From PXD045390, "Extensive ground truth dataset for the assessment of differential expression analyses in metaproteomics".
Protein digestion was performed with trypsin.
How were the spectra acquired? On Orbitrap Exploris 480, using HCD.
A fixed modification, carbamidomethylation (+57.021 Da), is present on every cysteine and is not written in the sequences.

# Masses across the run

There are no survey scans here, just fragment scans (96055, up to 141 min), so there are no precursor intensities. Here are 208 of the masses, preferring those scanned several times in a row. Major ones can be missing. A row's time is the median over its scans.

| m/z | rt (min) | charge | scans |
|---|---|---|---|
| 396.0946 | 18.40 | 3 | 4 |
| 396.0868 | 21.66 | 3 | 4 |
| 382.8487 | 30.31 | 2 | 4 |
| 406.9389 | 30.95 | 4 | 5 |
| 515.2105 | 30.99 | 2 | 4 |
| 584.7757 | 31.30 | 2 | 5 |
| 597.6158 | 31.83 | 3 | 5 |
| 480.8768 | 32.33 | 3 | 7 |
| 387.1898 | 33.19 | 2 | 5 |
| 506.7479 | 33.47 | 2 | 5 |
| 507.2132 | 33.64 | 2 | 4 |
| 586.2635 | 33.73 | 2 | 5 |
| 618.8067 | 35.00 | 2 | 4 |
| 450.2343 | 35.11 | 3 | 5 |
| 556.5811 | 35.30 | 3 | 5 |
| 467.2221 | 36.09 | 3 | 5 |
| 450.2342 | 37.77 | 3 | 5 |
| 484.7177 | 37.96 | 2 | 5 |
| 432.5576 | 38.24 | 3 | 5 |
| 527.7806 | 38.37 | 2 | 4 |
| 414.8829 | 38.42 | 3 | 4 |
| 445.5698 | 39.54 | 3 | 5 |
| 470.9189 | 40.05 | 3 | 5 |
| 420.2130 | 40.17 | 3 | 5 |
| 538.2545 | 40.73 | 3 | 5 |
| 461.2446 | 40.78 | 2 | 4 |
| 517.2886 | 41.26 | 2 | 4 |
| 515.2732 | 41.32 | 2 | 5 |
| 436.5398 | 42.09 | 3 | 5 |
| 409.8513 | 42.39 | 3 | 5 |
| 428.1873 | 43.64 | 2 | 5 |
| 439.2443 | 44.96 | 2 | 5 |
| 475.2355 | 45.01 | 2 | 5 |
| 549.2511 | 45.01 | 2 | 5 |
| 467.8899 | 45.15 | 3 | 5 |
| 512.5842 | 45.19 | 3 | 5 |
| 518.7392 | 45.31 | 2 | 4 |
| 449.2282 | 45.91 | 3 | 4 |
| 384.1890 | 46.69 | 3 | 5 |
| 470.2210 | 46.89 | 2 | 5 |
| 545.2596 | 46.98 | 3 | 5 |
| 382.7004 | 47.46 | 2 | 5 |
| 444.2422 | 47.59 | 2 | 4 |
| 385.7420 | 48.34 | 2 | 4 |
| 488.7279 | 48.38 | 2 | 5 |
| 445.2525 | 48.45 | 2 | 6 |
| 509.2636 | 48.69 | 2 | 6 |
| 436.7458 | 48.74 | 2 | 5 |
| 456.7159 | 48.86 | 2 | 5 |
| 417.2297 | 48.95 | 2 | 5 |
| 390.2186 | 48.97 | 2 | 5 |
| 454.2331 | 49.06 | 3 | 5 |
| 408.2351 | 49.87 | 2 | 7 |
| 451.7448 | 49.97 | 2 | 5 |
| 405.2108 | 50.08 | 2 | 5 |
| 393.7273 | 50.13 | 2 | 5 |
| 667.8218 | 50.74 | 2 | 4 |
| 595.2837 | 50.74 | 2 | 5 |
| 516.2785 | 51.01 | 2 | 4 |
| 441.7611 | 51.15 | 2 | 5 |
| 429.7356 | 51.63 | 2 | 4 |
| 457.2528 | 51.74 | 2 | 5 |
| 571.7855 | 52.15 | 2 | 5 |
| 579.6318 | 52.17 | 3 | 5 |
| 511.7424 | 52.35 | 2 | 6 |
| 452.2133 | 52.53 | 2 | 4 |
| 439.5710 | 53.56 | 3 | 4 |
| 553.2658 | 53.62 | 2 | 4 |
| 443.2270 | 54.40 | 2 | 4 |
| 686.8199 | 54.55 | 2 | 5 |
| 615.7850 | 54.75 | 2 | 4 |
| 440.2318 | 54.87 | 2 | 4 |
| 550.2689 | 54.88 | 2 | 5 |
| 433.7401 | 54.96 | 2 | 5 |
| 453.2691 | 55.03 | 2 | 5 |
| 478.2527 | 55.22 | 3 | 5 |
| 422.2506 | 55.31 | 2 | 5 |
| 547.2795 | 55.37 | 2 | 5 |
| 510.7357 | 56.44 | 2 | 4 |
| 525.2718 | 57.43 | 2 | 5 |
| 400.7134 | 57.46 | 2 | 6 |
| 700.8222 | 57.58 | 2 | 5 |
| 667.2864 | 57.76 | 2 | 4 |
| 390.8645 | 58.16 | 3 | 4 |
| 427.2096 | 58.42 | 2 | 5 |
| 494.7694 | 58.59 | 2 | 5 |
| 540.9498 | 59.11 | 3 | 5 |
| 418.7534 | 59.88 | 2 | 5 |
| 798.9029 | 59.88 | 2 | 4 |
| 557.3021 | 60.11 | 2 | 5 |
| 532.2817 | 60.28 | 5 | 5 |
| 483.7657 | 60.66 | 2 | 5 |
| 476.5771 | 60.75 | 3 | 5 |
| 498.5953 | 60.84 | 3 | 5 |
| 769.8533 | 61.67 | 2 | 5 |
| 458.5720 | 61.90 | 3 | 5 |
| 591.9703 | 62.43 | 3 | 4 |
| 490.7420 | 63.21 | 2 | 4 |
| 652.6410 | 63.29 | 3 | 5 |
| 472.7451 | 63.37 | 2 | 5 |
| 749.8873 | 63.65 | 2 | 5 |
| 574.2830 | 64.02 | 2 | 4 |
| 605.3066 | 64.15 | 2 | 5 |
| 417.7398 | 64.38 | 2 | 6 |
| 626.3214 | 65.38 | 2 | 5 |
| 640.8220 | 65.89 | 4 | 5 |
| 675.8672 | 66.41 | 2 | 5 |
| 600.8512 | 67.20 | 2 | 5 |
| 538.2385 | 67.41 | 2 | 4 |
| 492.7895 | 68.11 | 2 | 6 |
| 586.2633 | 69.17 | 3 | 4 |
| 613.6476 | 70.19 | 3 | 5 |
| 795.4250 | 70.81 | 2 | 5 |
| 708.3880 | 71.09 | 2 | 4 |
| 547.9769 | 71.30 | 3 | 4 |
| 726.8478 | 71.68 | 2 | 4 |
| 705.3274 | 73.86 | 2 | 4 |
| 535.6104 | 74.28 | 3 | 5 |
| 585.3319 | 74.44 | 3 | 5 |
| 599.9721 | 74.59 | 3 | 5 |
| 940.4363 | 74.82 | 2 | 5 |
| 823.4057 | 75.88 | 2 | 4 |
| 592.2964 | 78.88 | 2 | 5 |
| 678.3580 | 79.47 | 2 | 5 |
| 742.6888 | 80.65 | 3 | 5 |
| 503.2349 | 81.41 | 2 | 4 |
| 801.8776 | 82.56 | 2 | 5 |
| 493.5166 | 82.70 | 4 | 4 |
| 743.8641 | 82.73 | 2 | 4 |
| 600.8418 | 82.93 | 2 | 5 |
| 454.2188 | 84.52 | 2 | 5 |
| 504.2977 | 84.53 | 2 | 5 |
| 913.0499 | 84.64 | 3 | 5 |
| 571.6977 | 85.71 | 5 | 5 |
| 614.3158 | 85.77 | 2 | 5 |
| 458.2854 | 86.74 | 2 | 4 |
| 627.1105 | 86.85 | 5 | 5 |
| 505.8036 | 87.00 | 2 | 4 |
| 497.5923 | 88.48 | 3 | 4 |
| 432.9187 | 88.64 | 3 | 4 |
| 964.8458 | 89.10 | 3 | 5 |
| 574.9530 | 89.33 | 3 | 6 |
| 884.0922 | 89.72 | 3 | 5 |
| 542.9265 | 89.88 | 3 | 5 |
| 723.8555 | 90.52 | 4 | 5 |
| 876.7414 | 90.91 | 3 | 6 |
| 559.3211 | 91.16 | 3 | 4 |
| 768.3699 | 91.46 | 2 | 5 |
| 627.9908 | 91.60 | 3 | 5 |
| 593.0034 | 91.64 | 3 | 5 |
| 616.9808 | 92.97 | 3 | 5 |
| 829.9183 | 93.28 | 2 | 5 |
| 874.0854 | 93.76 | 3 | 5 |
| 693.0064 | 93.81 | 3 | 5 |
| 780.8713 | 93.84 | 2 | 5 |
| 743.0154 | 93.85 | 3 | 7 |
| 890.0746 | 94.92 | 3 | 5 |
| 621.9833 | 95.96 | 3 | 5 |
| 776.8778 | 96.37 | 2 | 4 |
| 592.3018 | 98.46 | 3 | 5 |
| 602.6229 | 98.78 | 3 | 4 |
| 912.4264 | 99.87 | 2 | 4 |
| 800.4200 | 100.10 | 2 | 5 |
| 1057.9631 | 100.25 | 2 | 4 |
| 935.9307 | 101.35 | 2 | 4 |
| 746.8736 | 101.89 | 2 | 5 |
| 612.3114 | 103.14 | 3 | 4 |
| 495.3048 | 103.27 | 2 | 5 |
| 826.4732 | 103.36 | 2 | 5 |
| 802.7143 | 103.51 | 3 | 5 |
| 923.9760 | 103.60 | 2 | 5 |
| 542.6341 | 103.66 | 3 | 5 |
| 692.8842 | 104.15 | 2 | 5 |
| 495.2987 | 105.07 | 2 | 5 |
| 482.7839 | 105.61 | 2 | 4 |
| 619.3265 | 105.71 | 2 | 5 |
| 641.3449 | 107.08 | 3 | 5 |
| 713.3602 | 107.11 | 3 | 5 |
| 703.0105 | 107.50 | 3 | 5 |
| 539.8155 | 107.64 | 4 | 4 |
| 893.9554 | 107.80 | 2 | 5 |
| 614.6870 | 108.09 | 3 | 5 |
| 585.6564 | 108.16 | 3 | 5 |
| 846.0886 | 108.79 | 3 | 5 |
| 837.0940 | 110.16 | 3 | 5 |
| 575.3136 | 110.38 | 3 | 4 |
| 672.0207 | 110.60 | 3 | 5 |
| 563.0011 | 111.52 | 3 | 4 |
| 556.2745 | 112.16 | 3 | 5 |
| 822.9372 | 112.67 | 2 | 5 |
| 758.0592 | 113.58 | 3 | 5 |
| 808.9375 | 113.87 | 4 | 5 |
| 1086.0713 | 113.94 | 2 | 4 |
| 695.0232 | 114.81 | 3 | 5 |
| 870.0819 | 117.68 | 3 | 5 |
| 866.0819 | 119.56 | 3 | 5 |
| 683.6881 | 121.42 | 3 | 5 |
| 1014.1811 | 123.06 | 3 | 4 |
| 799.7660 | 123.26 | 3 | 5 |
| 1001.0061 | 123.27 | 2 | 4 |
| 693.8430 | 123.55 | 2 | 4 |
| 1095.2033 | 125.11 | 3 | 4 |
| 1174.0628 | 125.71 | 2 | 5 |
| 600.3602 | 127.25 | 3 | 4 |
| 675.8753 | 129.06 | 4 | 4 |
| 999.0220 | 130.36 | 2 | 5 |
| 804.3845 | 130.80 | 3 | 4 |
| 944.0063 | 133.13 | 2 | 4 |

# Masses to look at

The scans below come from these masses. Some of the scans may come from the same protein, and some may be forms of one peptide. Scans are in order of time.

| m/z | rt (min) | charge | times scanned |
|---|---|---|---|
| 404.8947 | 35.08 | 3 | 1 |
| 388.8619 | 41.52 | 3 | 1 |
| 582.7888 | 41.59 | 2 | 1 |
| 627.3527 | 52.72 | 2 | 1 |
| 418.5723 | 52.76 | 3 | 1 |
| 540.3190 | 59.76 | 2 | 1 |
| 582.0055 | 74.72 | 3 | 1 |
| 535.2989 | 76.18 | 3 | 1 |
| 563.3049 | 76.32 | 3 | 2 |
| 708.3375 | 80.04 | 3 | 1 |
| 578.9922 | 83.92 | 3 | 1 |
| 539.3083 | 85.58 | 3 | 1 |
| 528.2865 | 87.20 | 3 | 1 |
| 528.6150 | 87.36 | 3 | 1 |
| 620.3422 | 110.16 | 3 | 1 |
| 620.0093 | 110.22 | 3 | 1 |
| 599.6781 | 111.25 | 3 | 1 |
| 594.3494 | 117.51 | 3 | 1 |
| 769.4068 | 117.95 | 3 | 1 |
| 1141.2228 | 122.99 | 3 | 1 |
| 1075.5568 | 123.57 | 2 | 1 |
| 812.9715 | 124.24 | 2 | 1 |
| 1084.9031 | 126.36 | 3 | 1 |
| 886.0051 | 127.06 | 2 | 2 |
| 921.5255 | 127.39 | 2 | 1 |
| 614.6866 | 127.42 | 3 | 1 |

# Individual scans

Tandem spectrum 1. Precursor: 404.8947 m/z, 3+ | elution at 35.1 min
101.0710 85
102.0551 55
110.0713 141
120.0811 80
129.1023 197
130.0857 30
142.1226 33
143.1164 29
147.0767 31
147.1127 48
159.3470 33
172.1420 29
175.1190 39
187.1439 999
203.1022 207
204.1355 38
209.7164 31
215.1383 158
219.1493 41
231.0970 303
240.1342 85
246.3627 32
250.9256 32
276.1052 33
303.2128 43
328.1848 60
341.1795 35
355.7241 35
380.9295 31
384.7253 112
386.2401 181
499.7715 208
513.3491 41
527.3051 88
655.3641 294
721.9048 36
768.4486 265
Explained peaks: y1 +R (175.12), y2 +K (303.21), y4 +SH (527.31), y6 +GA (655.36), y6 2+ (328.18), y7 +L (768.45), y7 2+ (384.73), y9 2+ +TE (499.77), b2 +TI (215.14), a2 (187.14), int. TE-CO (203.10), int. TE (231.10), immonium E (102.06), immonium H (110.07)
Sequence: TITELGASHKR
Estimated confidence: confident, 99%

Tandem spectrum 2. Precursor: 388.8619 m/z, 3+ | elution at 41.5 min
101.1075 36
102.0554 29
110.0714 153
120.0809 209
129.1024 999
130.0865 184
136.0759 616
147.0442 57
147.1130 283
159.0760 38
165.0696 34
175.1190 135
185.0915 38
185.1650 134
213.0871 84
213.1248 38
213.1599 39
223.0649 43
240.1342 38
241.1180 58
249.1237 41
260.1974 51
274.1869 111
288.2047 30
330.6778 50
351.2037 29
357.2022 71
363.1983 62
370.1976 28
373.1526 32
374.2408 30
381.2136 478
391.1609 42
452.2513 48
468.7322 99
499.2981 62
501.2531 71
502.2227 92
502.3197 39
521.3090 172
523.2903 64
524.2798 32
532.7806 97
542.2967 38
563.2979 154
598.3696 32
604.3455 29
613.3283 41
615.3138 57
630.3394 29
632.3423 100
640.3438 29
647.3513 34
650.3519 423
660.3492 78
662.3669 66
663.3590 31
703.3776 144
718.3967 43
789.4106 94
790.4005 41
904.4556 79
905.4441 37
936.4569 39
Explained peaks: y1 +K (147.11), y5 (647.35), y6 +A (718.40), y7 +A (789.41), y8 +D (904.46), y9 2+ +P (501.25), y1-H2O (129.10), y1-NH3 (130.09), immonium K (101.11), immonium H (110.07), immonium Y (136.08)
Sequence: YPDAAYHTVK
Estimated confidence: confident, 99%
Probably mixed in: VKFEHATGFK, 3+, precursor 388.54. Ions: y3 (351.20), y4 (452.25), y5 (523.29), y6 (660.35), y8 (936.46)

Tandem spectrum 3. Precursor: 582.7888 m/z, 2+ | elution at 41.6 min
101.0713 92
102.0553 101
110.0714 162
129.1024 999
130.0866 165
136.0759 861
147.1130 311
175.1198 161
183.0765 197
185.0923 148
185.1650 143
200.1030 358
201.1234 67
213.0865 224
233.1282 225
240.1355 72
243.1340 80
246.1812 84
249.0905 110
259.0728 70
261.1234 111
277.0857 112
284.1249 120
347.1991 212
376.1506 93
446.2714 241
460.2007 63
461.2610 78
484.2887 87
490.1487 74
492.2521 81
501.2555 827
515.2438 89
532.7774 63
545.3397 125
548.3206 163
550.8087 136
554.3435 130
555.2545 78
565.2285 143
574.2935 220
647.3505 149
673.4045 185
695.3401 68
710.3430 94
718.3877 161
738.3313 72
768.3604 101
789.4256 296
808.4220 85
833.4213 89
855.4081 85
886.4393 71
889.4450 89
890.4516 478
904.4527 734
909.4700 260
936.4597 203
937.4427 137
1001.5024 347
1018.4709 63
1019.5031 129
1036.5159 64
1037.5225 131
The same neutral mass as scan 2, in a different charge state and at about the same time. Shared peaks include that scan's y1, y5, y6, y7, y8 and y9 2+.
Explained peaks: y1 +K (147.11), y2 +V (246.18), y4 +HT (484.29), y5 +Y (647.35), y6 +A (718.39), y7 +A (789.43), y8 +D (904.45), y9 +P (1001.50), y9 2+ (501.26), b2 +YP (261.12), b3 +D (376.15), b8 2+ (460.20), b9 +V (1018.47), y1-H2O (129.10), y1-NH3 (130.09), y8-H2O (886.44), y9-H2O 2+ (492.25), a2 (233.13), int. PD-CO (185.09), int. TV (201.12), int. PD (213.09), int. PDA (284.12), immonium H (110.07), immonium Y (136.08)
Sequence: YPDAAYHTVK
Estimated confidence: confident, 99%

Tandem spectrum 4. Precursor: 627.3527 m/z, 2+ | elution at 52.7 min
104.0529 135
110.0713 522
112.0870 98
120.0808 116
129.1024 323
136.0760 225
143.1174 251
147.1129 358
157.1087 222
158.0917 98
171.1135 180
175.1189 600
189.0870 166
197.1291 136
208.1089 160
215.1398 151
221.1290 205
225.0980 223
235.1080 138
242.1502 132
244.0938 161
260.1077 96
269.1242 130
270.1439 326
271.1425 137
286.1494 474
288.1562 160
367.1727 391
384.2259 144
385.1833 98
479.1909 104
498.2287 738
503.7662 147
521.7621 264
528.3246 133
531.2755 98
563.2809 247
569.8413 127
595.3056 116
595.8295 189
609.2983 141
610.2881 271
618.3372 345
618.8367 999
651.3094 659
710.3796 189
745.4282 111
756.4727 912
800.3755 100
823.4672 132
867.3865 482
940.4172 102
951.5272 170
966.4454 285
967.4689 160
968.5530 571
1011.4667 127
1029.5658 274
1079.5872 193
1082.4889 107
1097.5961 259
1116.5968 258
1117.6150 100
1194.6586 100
Explained peaks: y1 +R (175.12), y7 (756.47), y9 +PD (968.55), y10 +E (1097.60), b2 +RE (286.15), b4 +PD (498.23), b6 +LV (710.38), b7 +I (823.47), b8 +Q (951.53), b10 +GA (1079.59), y1-H2O (157.11), y1-NH3 (158.09), b2-NH3 (269.12), p-NH3 2+ (618.84), immonium R-NH3 (112.09)
Sequence: REPDLVIQGAR
Estimated confidence: confident, 99%

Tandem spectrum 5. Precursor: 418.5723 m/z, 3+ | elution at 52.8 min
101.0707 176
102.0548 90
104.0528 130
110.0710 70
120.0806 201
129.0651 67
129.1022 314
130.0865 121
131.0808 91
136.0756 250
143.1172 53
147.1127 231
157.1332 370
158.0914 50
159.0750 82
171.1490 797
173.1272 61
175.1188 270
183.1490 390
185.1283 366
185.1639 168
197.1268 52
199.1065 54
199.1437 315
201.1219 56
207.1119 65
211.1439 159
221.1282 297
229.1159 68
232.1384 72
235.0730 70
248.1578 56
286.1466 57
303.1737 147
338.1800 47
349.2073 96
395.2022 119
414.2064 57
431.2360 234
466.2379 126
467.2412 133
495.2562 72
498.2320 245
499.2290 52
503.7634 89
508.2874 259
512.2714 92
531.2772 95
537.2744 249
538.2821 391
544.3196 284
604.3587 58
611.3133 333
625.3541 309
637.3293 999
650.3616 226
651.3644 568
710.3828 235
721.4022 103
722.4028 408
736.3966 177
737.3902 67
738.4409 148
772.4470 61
The same neutral mass as scan 4, in a different charge state and at about the same time. The peaks in common include that scan's b4, b6 and y1.
Explained peaks: y1 +R (175.12), y3 +GA (303.17), y4 +Q (431.24), y5 +I (544.32), b4 (498.23), b5 +L (611.31), b6 +V (710.38), y1-NH3 (158.09), y4-NH3 (414.21), immonium Q (101.07), immonium E (102.05)
Sequence: REPDLVIQGAR
Estimated confidence: confident, 99%
Probably mixed in: PILYTTK, 2+, precursor 418.25. Ions: y1 (147.11), b2 (211.14), y2 (248.16), y3 (349.21), y4 (512.27), y5 (625.35), y6 (738.44)

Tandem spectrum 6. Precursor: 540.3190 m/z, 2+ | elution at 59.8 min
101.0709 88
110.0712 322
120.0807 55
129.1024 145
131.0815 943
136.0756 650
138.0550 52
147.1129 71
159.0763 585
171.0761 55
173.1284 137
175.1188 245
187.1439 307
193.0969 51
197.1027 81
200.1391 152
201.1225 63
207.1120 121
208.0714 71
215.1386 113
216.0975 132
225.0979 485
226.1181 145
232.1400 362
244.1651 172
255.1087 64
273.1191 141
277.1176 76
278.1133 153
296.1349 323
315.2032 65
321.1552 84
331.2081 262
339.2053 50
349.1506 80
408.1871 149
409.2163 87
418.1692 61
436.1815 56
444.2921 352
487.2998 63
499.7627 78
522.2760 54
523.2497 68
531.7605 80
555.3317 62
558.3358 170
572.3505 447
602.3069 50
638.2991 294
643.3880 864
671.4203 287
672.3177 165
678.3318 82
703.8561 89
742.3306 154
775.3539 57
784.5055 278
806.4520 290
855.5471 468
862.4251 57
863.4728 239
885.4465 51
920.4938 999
Explained peaks: y1 +R (175.12), y2 +G (232.14), y5 +AAL (487.30), y6 +A (558.34), y7 +L (671.42), y8 +I (784.51), y9 +A (855.55), b2 +SH (225.10), b3 +A (296.13), b4 +I (409.22), a2 (197.10), immonium H (110.07)
Sequence: SHAILAAALGR
Estimated confidence: confident, 99%
Probably mixed in: SAGGYAQLVGR, 2+, precursor 539.79. Ions: b2 (159.08), b3 (216.10), b4 (273.12), y3 (331.21), b5 (436.18), y4 (444.29), y5 (572.35), y6 (643.39), y7 (806.45), y8 (863.47), y9 (920.49)

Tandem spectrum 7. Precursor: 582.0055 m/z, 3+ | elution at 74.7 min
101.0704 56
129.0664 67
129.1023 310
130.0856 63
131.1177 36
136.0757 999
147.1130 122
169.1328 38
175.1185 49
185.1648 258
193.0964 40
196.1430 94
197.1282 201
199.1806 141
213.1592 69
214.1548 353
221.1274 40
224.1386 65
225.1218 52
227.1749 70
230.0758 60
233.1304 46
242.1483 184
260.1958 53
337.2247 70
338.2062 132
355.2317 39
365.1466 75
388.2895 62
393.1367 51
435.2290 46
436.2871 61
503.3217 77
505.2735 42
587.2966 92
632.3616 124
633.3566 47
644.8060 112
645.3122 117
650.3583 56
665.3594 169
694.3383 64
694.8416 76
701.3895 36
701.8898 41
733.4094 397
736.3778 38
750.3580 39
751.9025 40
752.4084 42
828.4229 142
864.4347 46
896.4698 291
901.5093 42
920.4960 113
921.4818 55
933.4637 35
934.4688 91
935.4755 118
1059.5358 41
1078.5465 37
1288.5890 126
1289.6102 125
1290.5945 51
Explained peaks: y1 +R (175.12), y3 +PY (435.23), y5 +SK (650.36), y9 (1078.55), y12 2+ +PIL (701.39), y13 2+ +T (751.90), y5-H2O (632.36), immonium Y (136.08), y12 2+ 13C (701.89), y13 2+ 13C (752.41)
Sequence: KITPILDEALSKPYR
Estimated confidence: fairly confident, 90%
Probably mixed in: QILVDGGYYTEDKLK, 3+, precursor 581.30. Ions: y1 (147.11), b2 (242.15), y2 (260.20), b3 (355.23), y3 (388.29), y6 (733.41), y7 (896.47), y8 (1059.54)

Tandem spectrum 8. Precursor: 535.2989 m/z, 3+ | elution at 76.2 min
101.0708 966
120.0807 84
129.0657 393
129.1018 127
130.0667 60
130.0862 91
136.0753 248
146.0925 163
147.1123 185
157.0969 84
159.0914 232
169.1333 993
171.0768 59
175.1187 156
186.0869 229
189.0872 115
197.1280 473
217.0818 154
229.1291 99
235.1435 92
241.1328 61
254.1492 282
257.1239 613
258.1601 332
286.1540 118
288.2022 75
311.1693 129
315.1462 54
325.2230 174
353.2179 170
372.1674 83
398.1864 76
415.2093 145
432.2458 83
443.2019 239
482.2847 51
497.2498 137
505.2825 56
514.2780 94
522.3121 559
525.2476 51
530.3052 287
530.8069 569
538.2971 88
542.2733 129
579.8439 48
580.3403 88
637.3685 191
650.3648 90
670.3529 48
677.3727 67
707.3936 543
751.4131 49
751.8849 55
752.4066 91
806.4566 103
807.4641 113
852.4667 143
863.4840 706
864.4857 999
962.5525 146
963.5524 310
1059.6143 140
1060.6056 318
Explained peaks: none
Sequence: unknown
Some peaks fit a peptide that may have been co-isolated: AGQWVPVGVGQPHLR, 3+, precursor 534.29. Ions: b2 (129.07), y1 (175.12), b3 (257.12), y2 (288.20), b4 (443.20), y4 (522.31), b5 (542.27), y6 (707.39), y8 (863.48), y9 (962.55)

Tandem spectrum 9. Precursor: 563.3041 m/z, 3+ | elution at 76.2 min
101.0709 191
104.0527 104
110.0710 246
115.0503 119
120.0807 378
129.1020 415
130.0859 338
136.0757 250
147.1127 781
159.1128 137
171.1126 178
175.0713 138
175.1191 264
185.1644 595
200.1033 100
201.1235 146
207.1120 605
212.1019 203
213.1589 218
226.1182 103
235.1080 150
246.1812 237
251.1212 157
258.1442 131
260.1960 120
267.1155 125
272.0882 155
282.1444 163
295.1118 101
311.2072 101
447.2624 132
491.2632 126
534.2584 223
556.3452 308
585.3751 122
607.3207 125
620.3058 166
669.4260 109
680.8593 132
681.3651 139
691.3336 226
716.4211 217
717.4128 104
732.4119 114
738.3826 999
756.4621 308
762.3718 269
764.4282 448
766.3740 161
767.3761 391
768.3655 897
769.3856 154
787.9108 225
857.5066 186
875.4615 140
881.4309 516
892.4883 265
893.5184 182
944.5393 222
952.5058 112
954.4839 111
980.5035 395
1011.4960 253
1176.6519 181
Explained peaks: y1 +K (147.11), y2 +I (260.20), y5 +PQA (556.35), y6 +L (669.43), y7 +S (756.46), y8 +H (893.52), y8 2+ (447.26), y10 +PW (1176.65), b2 +GG (115.05), b3 +P (212.10), y1-H2O (129.10), y1-NH3 (130.09), y12-NH3 2+ (681.37), immonium Q (101.07), immonium H (110.07)
Sequence: GGPPTTPWHSLPQAIK isolated at M+1
Estimated confidence: confident, 99%

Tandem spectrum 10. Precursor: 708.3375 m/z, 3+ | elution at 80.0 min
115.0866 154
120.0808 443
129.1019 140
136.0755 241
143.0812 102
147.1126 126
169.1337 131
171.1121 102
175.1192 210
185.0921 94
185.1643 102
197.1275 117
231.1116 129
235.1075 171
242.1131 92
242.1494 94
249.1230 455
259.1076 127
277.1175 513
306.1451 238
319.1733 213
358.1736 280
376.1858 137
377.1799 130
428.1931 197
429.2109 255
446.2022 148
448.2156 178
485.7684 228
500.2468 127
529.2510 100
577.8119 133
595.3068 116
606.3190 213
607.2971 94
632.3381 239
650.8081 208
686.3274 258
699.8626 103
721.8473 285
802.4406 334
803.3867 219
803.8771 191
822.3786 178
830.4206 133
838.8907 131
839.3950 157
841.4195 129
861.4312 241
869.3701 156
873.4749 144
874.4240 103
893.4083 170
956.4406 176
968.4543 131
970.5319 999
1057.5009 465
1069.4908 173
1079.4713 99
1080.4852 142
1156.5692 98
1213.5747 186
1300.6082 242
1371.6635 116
Explained peaks: y1 +R (175.12), y7 (841.42), y8 +D (956.44), y9 +T (1057.50), y9 2+ (529.25), y10 +V (1156.57), y11 +G (1213.57), y11 2+ (607.30), y12 +S (1300.61), y12 2+ (650.81), y13 +A (1371.66), y13 2+ (686.33), y14 2+ +A (721.85), y15 2+ +Y (803.39), y16 2+ +A (838.89), y17 2+ +A (874.42), b2 +EF (277.12), b3 +V (376.19), b2-H2O (259.11), b3-H2O (358.17), b4-H2O (429.21), b5-H2O (500.25), a2 (249.12), int. AA-CO (115.09), int. AA (143.08), int. VA (171.11), int. AY (235.11), int. VAA (242.15), int. AAY (306.15), int. AAYA (377.18), immonium F (120.08), immonium Y (136.08), y16 2+ 13C (839.40)
Sequence: EFVAAYAASGVTDTHEAIDR
Estimated confidence: confident, 99%
Probably mixed in: FGGPSPAGLAIEGSR, 2+, precursor 708.37. Ions: y3 (319.17), b5 (446.20), y4 (448.22), y6 (632.34), y8 (802.44), y9 (873.47), y10 (970.53)

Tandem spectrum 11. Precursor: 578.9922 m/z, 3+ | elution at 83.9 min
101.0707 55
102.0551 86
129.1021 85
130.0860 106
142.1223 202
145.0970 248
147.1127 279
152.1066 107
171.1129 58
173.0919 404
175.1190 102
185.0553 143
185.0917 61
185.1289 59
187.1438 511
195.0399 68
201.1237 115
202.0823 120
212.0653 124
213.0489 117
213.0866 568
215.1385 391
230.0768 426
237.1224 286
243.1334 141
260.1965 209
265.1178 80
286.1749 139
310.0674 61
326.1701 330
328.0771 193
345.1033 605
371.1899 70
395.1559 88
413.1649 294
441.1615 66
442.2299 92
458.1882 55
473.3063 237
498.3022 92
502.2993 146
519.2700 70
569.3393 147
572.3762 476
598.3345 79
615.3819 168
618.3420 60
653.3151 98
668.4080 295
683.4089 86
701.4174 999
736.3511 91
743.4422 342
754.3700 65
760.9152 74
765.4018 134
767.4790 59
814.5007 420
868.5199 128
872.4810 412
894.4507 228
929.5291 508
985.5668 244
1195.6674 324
Explained peaks: y1 +K (147.11), y2 +I (260.20), y4 +HT (498.30), y5 +A (569.34), y6 +V (668.41), y7 +V (767.48), y8 +T (868.52), y11 +PTE (1195.67), y11 2+ (598.33), y14 2+ +PDL (760.92), b2 +LT (215.14), y1-H2O (129.10), y1-NH3 (130.09), a2 (187.14), int. PDL (326.17), int. PDLPTE (653.32), immonium E (102.06)
Sequence: LTPDLPTETVVAHTIK
Estimated confidence: confident, 99%
Probably mixed in: TALEQIDLVR, 2+, precursor 579.33. Ions: b2 (173.09), y1 (175.12), b3 (286.17), y4 (502.30), y5 (615.38), y6 (743.44), y7 (872.48), y8 (985.57)

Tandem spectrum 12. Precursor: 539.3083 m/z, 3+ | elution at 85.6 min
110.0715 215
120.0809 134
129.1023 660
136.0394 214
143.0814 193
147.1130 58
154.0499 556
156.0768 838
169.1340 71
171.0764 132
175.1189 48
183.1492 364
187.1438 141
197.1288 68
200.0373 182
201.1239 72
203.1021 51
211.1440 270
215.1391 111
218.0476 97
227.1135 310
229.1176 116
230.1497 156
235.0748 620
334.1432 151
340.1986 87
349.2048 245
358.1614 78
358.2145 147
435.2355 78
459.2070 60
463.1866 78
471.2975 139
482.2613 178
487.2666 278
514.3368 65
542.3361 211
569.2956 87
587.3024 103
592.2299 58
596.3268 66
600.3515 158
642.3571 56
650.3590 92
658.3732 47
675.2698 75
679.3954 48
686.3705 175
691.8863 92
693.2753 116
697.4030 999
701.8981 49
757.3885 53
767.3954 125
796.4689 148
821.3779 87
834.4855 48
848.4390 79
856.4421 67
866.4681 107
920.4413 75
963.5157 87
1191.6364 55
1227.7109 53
Relative to scan 7, this peptide measures about 128.09 Da lighter. Shared peaks include that scan's y1, y3 and y5.
Explained peaks: y1 +R (175.12), y3 +PY (435.24), y5 +SK (650.36), y7 +AL (834.49), y8 +E (963.52), y8 2+ (482.26), y10 +LD (1191.64), y10 2+ (596.33), b2 +IT (215.14), b2-H2O (197.13), a2 (187.14)
Sequence: ITPILDEALSKPYR
Estimated confidence: fairly confident, 90%
Probably mixed in: SM[Oxidation]VEETKVPLFLAH, 3+, precursor 539.62. Ions: y1 (156.08), y2 (227.11), b2 (235.07), b3 (334.14), y3 (340.20), b4 (463.19), y4 (487.27), b5 (592.23), y5 (600.35), b6 (693.28), y6 (697.40), y7 (796.47), b8 (920.44)

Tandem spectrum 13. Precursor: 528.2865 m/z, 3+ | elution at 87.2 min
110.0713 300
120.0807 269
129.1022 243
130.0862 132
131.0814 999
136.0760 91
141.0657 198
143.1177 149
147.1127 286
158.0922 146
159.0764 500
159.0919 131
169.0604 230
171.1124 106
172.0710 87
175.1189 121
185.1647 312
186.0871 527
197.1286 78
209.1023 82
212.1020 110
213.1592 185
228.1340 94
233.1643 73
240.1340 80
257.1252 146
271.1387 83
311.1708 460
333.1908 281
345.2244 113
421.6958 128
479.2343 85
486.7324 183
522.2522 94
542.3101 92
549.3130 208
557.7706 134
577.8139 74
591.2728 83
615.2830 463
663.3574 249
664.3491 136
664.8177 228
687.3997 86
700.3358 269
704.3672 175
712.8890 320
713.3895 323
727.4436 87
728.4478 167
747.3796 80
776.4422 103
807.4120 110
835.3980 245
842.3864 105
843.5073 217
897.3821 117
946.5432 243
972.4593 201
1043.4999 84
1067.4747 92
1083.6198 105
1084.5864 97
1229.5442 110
Explained peaks: y1 +R (175.12), y3 +GL (345.22), y5 +GF (549.31), y6 +N (663.36), y7 +L (776.44), y9 +GL (946.54), y10 +H (1083.62), y10 2+ (542.31), y14 2+ (712.89), b2 +SA (159.08), b9 (807.41), y1-NH3 (158.09), b2-H2O (141.07), a2 (131.08), int. GNV (271.14), immonium H (110.07), immonium F (120.08), y14 2+ 13C (713.39)
Sequence: SAGNVAHGLLNGFGLR
Estimated confidence: confident, 99%

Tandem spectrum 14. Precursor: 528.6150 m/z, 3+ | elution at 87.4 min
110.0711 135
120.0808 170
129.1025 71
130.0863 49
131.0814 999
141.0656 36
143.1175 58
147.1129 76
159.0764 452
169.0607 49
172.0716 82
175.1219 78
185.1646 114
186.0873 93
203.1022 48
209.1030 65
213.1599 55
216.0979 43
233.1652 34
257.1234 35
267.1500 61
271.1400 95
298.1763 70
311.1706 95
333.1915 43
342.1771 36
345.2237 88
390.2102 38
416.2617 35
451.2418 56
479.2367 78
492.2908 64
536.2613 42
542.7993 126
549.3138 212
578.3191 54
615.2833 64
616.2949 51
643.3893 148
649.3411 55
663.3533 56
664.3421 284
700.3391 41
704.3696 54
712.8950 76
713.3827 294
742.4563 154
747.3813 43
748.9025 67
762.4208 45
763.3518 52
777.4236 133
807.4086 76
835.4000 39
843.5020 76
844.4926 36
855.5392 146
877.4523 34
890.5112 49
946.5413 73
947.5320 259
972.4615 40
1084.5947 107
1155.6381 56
Relative to scan 13, this peptide measures about 0.99 Da heavier. The peaks in common include that scan's b2, b9, y1, y3 and y5. Moved by the same mass, divided by the ion's charge: that scan's y6 to 664.34, y7 to 777.42, y9 to 947.53, y10 to 1084.59, y10 2+ to 542.80.
Explained peaks: y1 +R (175.12), y3 +GL (345.22), y4 +F (492.29), y5 +G (549.31), y6 +N[Deamidated] (664.34), y7 +L (777.42), y8 +L (890.51), y9 +G (947.53), y10 +H (1084.59), y10 2+ (542.80), y11 +A (1155.64), y11 2+ (578.32), y14 2+ +GNV (713.38), y15 2+ +A (748.90), b2 +SA (159.08), b3 +G (216.10), b9 (807.41), b2-H2O (141.07), a2 (131.08), int. GN (172.07), int. AH (209.10), int. GNV (271.14), int. AGNV (342.18), immonium H (110.07), immonium F (120.08)
Sequence: SAGNVAHGLLN[Deamidated]GFGLR
Estimated confidence: confident, 99%

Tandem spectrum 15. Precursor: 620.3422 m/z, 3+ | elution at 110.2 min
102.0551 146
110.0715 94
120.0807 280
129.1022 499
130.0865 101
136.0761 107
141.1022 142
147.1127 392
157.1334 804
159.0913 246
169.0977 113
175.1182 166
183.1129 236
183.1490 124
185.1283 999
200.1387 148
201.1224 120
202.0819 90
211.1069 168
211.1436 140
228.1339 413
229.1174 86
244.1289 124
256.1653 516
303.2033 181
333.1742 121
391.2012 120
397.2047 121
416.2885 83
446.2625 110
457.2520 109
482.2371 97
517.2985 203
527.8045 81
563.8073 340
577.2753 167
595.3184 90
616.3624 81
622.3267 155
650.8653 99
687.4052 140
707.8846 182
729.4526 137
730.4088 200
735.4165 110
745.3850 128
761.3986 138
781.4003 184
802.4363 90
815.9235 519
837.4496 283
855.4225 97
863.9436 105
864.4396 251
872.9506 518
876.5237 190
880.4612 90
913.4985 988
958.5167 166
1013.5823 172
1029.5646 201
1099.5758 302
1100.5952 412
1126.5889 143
Explained peaks: y1 +K (147.11), y3 +GE (333.17), y4 +L (446.26), y5 +A (517.30), y6 +V (616.36), y7 +A (687.41), y9 +PE (913.50), y9 2+ (457.25), y10 +W (1099.58), y13 2+ +FDK (745.39), y15 2+ +AL (837.45), b2 +IA (185.13), b3 +A (256.17), y1-H2O (129.10), y1-NH3 (130.09), a2 (157.13), int. DK (244.13), int. PEAV (397.20), int. FDKW (577.28), immonium E (102.06), immonium F (120.08), immonium W (159.09)
Sequence: IAALFDKWPEAVALGEK isolated at M+1
Estimated confidence: confident, 99%

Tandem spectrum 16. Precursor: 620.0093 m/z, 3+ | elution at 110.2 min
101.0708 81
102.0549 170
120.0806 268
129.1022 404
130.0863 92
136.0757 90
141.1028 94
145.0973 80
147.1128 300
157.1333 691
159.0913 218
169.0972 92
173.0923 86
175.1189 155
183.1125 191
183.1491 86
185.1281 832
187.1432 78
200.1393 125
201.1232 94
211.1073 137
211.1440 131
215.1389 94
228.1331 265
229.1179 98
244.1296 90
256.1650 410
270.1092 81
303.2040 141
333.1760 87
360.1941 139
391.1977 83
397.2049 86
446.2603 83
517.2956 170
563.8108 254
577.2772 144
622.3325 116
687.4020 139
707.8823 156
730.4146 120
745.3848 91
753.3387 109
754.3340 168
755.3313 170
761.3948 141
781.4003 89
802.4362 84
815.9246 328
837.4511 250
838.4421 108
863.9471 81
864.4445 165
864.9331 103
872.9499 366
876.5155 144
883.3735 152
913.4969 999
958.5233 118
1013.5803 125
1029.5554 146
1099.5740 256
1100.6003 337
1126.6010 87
Explained peaks: y1 +K (147.11), y3 +GE (333.18), y4 +L (446.26), y5 +A (517.30), y7 +AV (687.40), y9 +PE (913.50), y10 +W (1099.57), y13 2+ +FDK (745.38), y15 2+ +AL (837.45), b2 +IA (185.13), b3 +A (256.17), y1-H2O (129.10), y1-NH3 (130.09), y16-NH3 2+ (864.44), a2 (157.13), int. DK (244.13), int. FDK (391.20), int. PEAV (397.20), int. FDKW (577.28), immonium E (102.05), immonium F (120.08), immonium W (159.09)
Sequence: IAALFDKWPEAVALGEK
Estimated confidence: confident, 99%
Probably mixed in: INSENSLSHFEALLGVK, 3+, precursor 619.99. Ions: b2 (228.13), y3 (303.20), y8 (876.52), y9 (1013.58), y10 (1100.60)

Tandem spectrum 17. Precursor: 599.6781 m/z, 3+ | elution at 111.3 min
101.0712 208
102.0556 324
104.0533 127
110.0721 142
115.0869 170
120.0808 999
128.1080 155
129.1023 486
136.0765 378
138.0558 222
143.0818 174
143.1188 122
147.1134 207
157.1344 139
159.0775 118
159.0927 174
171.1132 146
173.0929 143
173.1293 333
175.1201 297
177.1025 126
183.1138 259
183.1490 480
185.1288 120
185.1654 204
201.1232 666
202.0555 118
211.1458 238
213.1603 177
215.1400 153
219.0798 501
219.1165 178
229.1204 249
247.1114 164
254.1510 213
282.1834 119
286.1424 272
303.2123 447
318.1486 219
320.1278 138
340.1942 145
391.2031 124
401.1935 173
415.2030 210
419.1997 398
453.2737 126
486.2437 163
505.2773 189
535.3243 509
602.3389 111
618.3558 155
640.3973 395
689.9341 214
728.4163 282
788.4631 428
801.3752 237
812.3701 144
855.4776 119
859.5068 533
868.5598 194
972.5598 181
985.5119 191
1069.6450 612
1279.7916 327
Explained peaks: y1 +R (175.12), y2 +K (303.21), y4 +SD (505.28), y5 +L (618.36), y7 +GL (788.46), y8 +A (859.51), y10 +PI (1069.65), y10 2+ (535.32), y12 +PL (1279.79), y12 2+ (640.40), y13 2+ +V (689.93), b2 +VT (201.12), b4 +AM[Oxidation] (419.20), b7 +VPL (728.42), b2-H2O (183.11), b3-H2O (254.15), b4-H2O (401.19), a2 (173.13), a4 (391.20), int. PIA (282.18), int. AM[Oxidation]V (318.15), int. TAM[Oxidation] (320.13), int. AM[Oxidation]VP (415.20), immonium M (104.05)
Sequence: VTAM[Oxidation]VPLPIAGLLSDKR
Estimated confidence: confident, 99%

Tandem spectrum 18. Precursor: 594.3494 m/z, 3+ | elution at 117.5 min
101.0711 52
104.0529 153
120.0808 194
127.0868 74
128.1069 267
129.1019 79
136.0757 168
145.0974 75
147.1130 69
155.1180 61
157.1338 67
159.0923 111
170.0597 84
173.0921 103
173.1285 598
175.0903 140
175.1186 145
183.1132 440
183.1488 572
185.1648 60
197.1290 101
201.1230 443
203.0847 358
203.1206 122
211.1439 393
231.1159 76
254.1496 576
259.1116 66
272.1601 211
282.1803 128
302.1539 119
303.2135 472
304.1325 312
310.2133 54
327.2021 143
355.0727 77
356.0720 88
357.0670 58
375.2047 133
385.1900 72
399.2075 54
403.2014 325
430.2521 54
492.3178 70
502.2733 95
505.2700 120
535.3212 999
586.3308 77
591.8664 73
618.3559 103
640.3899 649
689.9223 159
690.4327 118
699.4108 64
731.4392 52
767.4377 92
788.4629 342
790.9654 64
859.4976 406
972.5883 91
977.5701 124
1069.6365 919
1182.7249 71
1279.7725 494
Against scan 17, the neutral mass is about 15.99 Da lighter. Recurring here: scan 17's y5, y7, y8, y10, y10 2+, y12, y12 2+ and y13 2+.
Explained peaks: y1 +R (175.12), y2 +K (303.21), y4 +SD (505.27), y5 +L (618.36), y6 +L (731.44), y7 +G (788.46), y8 +A (859.50), y8 2+ (430.25), y9 +I (972.59), y10 +P (1069.64), y10 2+ (535.32), y11 +L (1182.72), y11 2+ (591.87), y12 +P (1279.77), y12 2+ (640.39), y13 2+ +V (689.92), y15 2+ +AM (790.97), b2 +VT (201.12), b3 +A (272.16), b4 +M (403.20), b5 +V (502.27), b2-H2O (183.11), b3-H2O (254.15), b4-H2O (385.19), a2 (173.13), a4 (375.20), int. TA-CO (145.10), int. TA (173.09), int. AM-CO (175.09), int. PL-CO (183.15), int. VP (197.13), int. AM (203.08), int. MV-CO (203.12), int. PL (211.14), int. MV (231.12), int. PIA (282.18), int. AMV (302.15), int. TAM (304.13), int. VPL (310.21), int. AMVP (399.21), int. PLPIA (492.32), immonium M (104.05)
Sequence: VTAMVPLPIAGLLSDKR
Estimated confidence: confident, 99%

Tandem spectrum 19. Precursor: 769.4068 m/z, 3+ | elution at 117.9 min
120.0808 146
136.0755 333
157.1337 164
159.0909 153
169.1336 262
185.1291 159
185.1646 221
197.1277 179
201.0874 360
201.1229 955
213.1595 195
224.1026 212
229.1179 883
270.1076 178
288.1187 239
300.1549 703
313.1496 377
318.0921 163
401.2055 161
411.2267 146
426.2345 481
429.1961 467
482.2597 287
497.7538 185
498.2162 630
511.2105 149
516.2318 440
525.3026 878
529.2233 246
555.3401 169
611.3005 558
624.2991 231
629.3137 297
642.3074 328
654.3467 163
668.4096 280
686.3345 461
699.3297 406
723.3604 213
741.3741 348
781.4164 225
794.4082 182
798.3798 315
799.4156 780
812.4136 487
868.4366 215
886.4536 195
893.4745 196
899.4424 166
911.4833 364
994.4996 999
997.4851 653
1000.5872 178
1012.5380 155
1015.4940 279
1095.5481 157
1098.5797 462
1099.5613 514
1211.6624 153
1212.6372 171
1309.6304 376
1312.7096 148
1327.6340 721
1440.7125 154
Explained peaks: y7 (798.38), y9 +PV (994.50), y9 2+ (497.75), y10 +T (1095.55), b6 (668.41), b10 (1098.58), b11 +L (1211.66), b12 +T (1312.71), immonium Y (136.08), immonium W (159.09)
Sequence: RADLVLLSDDLTPVSTWYGGK
Estimated confidence: fairly confident, 90%

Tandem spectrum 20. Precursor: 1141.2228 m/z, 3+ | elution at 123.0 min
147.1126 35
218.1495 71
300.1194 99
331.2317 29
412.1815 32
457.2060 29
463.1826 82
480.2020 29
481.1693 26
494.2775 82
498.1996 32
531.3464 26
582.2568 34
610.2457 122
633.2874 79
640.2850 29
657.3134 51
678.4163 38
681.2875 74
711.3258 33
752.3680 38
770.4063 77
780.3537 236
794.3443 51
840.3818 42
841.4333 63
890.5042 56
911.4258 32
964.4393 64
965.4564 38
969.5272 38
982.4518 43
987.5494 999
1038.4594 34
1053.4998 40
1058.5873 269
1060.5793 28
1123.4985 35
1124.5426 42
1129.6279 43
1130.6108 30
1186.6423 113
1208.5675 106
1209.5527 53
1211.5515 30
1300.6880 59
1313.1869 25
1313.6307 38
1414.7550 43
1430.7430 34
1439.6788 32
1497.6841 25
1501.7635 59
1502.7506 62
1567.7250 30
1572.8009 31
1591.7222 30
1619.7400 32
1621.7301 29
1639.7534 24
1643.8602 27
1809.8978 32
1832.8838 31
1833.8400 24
Explained peaks: none
Sequence: unknown

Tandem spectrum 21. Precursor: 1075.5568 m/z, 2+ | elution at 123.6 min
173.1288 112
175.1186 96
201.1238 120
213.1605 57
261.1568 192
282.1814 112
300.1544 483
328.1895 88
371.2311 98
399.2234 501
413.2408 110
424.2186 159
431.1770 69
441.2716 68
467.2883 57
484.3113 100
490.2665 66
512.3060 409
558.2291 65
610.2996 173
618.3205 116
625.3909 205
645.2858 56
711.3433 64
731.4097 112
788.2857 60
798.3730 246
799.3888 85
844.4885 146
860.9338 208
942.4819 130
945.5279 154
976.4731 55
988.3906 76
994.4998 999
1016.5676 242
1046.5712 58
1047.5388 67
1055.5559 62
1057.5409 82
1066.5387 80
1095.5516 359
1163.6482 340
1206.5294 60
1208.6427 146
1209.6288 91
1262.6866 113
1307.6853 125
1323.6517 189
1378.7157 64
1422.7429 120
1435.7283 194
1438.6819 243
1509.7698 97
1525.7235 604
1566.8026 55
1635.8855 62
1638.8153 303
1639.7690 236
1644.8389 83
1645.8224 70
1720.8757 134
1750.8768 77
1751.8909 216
Compared with scan 19, the neutral mass is about 156.10 Da lighter. Shared peaks include scan 19's y7, y9 and y10. Shifted by that mass: scan 19's b6 to 512.31 (b5 here), b10 to 942.48 (b9 here), b11 to 1055.56 (b10 here).
Explained peaks: y3 +GGK (261.16), y4 +Y (424.22), y5 +W (610.30), y6 +T (711.34), y7 +S (798.37), y9 +PV (994.50), y10 +T (1095.55), y11 +L (1208.64), y12 +D (1323.65), y13 +D (1438.68), y14 +S (1525.72), y15 +L (1638.82), y16 +L (1751.89), b3 +ADL (300.15), b4 +V (399.22), b5 +L (512.31), b6 +L (625.39), b9 +SDD (942.48), b10 +L (1055.56), y9-H2O (976.47), a4 (371.23), a5 (484.31), p-H2O 2+ (1066.54), int. LS-CO (173.13), int. LS (201.12), int. LV (213.16), int. LSDD (431.18), int. DLVL (441.27)
Sequence: ADLVLLSDDLTPVSTWYGGK
Estimated confidence: confident, 99%

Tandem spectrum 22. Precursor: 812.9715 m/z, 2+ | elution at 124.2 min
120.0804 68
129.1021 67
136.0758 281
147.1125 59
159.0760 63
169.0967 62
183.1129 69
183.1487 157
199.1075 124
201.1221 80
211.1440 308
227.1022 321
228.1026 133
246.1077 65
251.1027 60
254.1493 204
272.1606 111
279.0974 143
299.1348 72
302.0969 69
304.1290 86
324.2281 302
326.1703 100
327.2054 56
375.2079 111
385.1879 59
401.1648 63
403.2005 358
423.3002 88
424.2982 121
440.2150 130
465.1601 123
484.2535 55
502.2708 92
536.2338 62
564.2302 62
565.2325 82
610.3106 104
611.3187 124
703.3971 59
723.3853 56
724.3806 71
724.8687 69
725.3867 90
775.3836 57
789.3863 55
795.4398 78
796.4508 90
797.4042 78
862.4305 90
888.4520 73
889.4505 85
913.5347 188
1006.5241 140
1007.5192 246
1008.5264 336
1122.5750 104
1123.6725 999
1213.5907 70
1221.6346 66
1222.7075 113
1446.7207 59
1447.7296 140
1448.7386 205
Relative to scan 18, the neutral mass is about 156.10 Da lighter. Shared peaks include scan 18's b2, b3, b4 and b5. Shifted by that mass: scan 18's y2 to 147.11 (y1 here), y8 to 703.40 (y7 here), y10 to 913.53 (y9 here), y12 to 1123.67 (y11 here).
Explained peaks: y1 +K (147.11), y7 (703.40), y9 +PI (913.53), y11 +PL (1123.67), b2 +VT (201.12), b3 +A (272.16), b4 +M (403.20), b5 +V (502.27), y1-H2O (129.10), b2-H2O (183.11), b3-H2O (254.15), b4-H2O (385.19), b5-H2O (484.25), a4 (375.21), int. LPI (324.23)
Sequence: VTAMVPLPIAGLLSDK
Estimated confidence: fairly confident, 90%

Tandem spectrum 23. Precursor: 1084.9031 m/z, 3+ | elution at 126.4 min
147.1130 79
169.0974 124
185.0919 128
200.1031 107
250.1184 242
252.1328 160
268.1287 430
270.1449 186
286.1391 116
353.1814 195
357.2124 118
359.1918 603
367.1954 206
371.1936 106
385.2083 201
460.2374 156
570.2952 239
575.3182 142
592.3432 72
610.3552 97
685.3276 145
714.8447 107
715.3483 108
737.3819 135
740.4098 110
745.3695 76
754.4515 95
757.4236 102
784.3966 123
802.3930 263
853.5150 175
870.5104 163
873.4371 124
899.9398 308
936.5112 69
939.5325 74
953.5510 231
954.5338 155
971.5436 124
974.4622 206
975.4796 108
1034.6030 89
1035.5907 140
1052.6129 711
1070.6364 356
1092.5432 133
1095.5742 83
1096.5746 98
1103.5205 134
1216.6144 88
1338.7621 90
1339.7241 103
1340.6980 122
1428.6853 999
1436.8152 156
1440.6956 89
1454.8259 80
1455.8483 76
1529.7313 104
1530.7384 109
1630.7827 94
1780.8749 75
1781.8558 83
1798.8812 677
Explained peaks: y1 +K (147.11), y3 +PD (359.19), y4 +T (460.24), y7 +GDL (745.37), y8 +G (802.39), y9 +A (873.44), y11 +ET (1103.52), y12 +L (1216.61), y14 +PD (1428.69), y14 2+ (714.84), y15 +T (1529.73), y16 +T (1630.78), y18 +PA (1798.88), y18 2+ (899.94), b2 +QA (200.10), b6 (610.36), b7 +F (757.42), b8 +L (870.51), b10 +TV (1070.64), b14 (1454.83), y18-H2O (1780.87), y18-NH3 (1781.86), b6-H2O (592.34), b9-H2O (953.55), b9-NH3 (954.53), b10-H2O (1052.61), b14-H2O (1436.82), int. AP (169.10), int. PS (185.09), int. PAT-H2O (252.13), int. PST-H2O (268.13), int. PAT (270.14), int. PST (286.14), int. PATT (371.19), int. TVPS (385.21), y14 2+ 13C (715.35), y15 13C (1530.74)
Sequence: QAPLSIFLTVPSTVPATTPDLETAGGDLTPDK
Estimated confidence: confident, 99%

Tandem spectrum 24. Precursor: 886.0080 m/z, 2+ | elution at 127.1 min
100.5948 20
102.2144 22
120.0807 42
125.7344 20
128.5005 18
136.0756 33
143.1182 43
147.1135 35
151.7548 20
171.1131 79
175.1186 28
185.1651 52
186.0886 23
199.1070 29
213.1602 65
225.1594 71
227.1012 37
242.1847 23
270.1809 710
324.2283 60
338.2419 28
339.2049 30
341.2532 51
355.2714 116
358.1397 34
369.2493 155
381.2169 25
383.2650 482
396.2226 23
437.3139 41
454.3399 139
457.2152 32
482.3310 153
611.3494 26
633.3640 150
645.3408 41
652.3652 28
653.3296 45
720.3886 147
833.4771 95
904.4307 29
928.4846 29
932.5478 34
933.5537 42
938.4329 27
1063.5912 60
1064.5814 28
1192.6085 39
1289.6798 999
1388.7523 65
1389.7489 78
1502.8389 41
Explained peaks: y1 +K (147.11), y5 (633.36), y6 +S (720.39), y7 +I (833.48), y8 +V (932.55), y9 +M (1063.59), y10 +E (1192.61), y11 +P (1289.68), y11 2+ (645.34), y12 +V (1388.75), b2 +GL (171.11), b3 +V (270.18), b4 +L (383.27), b5 +V (482.33), a2 (143.12), a3 (242.18), a4 (355.27), a5 (454.34), int. LV-CO (185.17), int. PE-CO (199.11), int. LV (213.16), int. PE (227.10), int. VPEM (457.22), immonium F (120.08), y12 13C (1389.75)
Sequence: GLVLVPEMVISPLFEK
Estimated confidence: confident, 99%

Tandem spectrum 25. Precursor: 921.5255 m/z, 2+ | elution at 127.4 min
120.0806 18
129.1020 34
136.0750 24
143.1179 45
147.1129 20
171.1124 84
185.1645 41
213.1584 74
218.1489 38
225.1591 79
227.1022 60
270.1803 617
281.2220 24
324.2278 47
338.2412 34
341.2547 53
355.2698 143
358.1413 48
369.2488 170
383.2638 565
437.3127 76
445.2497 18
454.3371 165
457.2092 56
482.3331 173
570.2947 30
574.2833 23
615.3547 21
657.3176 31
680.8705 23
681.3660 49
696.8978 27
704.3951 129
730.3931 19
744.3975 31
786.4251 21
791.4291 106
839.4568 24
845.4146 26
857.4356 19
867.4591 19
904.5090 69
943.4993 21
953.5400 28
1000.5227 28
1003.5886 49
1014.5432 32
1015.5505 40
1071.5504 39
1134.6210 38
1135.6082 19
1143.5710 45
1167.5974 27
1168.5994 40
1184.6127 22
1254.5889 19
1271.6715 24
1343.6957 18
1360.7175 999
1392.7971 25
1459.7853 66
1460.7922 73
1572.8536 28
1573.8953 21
Against scan 24, this peptide measures about 71.03 Da heavier. Shared peaks include that scan's b2, b3, b4 and b5. Moved by the same mass: that scan's y1 to 218.15 (y2 here), y5 to 704.40 (y6 here), y6 to 791.43 (y7 here), y7 to 904.51 (y8 here), y8 to 1003.59 (y9 here).
Explained peaks: y2 +KA (218.15), y6 (704.40), y7 +S (791.43), y8 +I (904.51), y9 +V (1003.59), y10 +M (1134.62), y12 +PE (1360.72), y13 +V (1459.79), y13 2+ (730.39), y14 +L (1572.85), b2 +GL (171.11), b3 +V (270.18), b4 +L (383.26), b5 +V (482.33), b8 +PEM (839.46), y12-NH3 (1343.70), a2 (143.12), a4 (355.27), a5 (454.34), int. LV-CO (185.16), int. LV (213.16), int. PE (227.10), int. PEM (358.14), int. VPEM (457.21), int. PEMVI (570.29), immonium F (120.08), y13 13C (1460.79)
Sequence: GLVLVPEMVISPLFEKA
Estimated confidence: confident, 99%

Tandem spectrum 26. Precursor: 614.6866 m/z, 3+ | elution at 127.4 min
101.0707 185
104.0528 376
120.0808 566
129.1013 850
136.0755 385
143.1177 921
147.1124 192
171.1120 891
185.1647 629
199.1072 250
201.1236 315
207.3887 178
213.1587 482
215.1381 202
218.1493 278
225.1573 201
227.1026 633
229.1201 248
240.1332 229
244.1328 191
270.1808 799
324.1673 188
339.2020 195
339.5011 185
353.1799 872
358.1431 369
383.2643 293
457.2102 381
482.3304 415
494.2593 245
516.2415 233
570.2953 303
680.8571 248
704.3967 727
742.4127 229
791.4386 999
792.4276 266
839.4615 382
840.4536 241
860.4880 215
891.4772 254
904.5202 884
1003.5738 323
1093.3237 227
The same neutral mass as scan 25, at another charge and at about the same time. The peaks in common include that scan's b4, b5, b8, y2, y6, y7, y8 and y9.
Explained peaks: y2 +KA (218.15), y4 +FE (494.26), y6 +PL (704.40), y7 +S (791.44), y8 +I (904.52), y9 +V (1003.57), y12 2+ +PEM (680.86), b2 +GL (171.11), b3 +V (270.18), b4 +L (383.26), b5 +V (482.33), b8 +PEM (839.46), y2-NH3 (201.12), a2 (143.12), int. LV-CO (185.16), int. PE-CO (199.11), int. LV (213.16), int. PE (227.10), int. PEM (358.14), int. VPEM (457.21), int. PEMVI (570.30), immonium M (104.05), immonium F (120.08)
Sequence: GLVLVPEMVISPLFEKA
Estimated confidence: confident, 99%

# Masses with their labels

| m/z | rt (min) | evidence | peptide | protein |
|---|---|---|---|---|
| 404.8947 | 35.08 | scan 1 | TITELGASHKR | ade3 |
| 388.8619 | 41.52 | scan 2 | YPDAAYHTVK | ade3 |
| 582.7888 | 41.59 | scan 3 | YPDAAYHTVK | ade3 |
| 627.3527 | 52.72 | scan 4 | REPDLVIQGAR | ade3 |
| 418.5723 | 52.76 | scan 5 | REPDLVIQGAR | ade3 |
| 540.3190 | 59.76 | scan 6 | SHAILAAALGR | ade3 |
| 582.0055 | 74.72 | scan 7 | KITPILDEALSKPYR | ade3 |
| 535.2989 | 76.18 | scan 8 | unknown | - |
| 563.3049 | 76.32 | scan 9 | GGPPTTPWHSLPQAIK isolated at M+1 | ade3 |
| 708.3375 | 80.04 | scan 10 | EFVAAYAASGVTDTHEAIDR | ade3 |
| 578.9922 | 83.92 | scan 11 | LTPDLPTETVVAHTIK | ade3 |
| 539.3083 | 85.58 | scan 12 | ITPILDEALSKPYR | ade3 |
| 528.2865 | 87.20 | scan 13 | SAGNVAHGLLNGFGLR | ade3 |
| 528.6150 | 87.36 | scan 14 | SAGNVAHGLLN[Deamidated]GFGLR | ade3 |
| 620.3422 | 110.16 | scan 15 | IAALFDKWPEAVALGEK isolated at M+1 | ade3 |
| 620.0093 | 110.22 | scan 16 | IAALFDKWPEAVALGEK | ade3 |
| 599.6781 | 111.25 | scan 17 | VTAM[Oxidation]VPLPIAGLLSDKR | ade3 |
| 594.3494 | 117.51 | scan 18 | VTAMVPLPIAGLLSDKR | ade3 |
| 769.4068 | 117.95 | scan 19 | RADLVLLSDDLTPVSTWYGGK | ade3 |
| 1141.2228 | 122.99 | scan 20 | unknown | - |
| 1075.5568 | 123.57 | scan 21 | ADLVLLSDDLTPVSTWYGGK | ade3 |
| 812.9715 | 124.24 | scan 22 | VTAMVPLPIAGLLSDK | ade3 |
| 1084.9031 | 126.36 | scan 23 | QAPLSIFLTVPSTVPATTPDLETAGGDLTPDK | ade3 |
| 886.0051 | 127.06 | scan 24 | GLVLVPEMVISPLFEK | ade3 |
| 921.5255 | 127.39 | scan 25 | GLVLVPEMVISPLFEKA | ade3 |
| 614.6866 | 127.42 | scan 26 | GLVLVPEMVISPLFEKA | ade3 |

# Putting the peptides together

- Scans 1, 2, 3, 4, 5, 6, 7, 9, 10, 11, 12, 13, 14, 15, 16, 17, 18, 19, 21, 22, 23, 24, 25 and 26: 18 peptides of Adenine deaminase 3 (ade3, Q1M901, Rhizobium johnstonii). These scans cover residues 27-37, 141-189, 202-212, 224-243, 260-286, 347-367, 374-398, 405-420, 462-477, 524-540 and 584-600 of its 600 residues.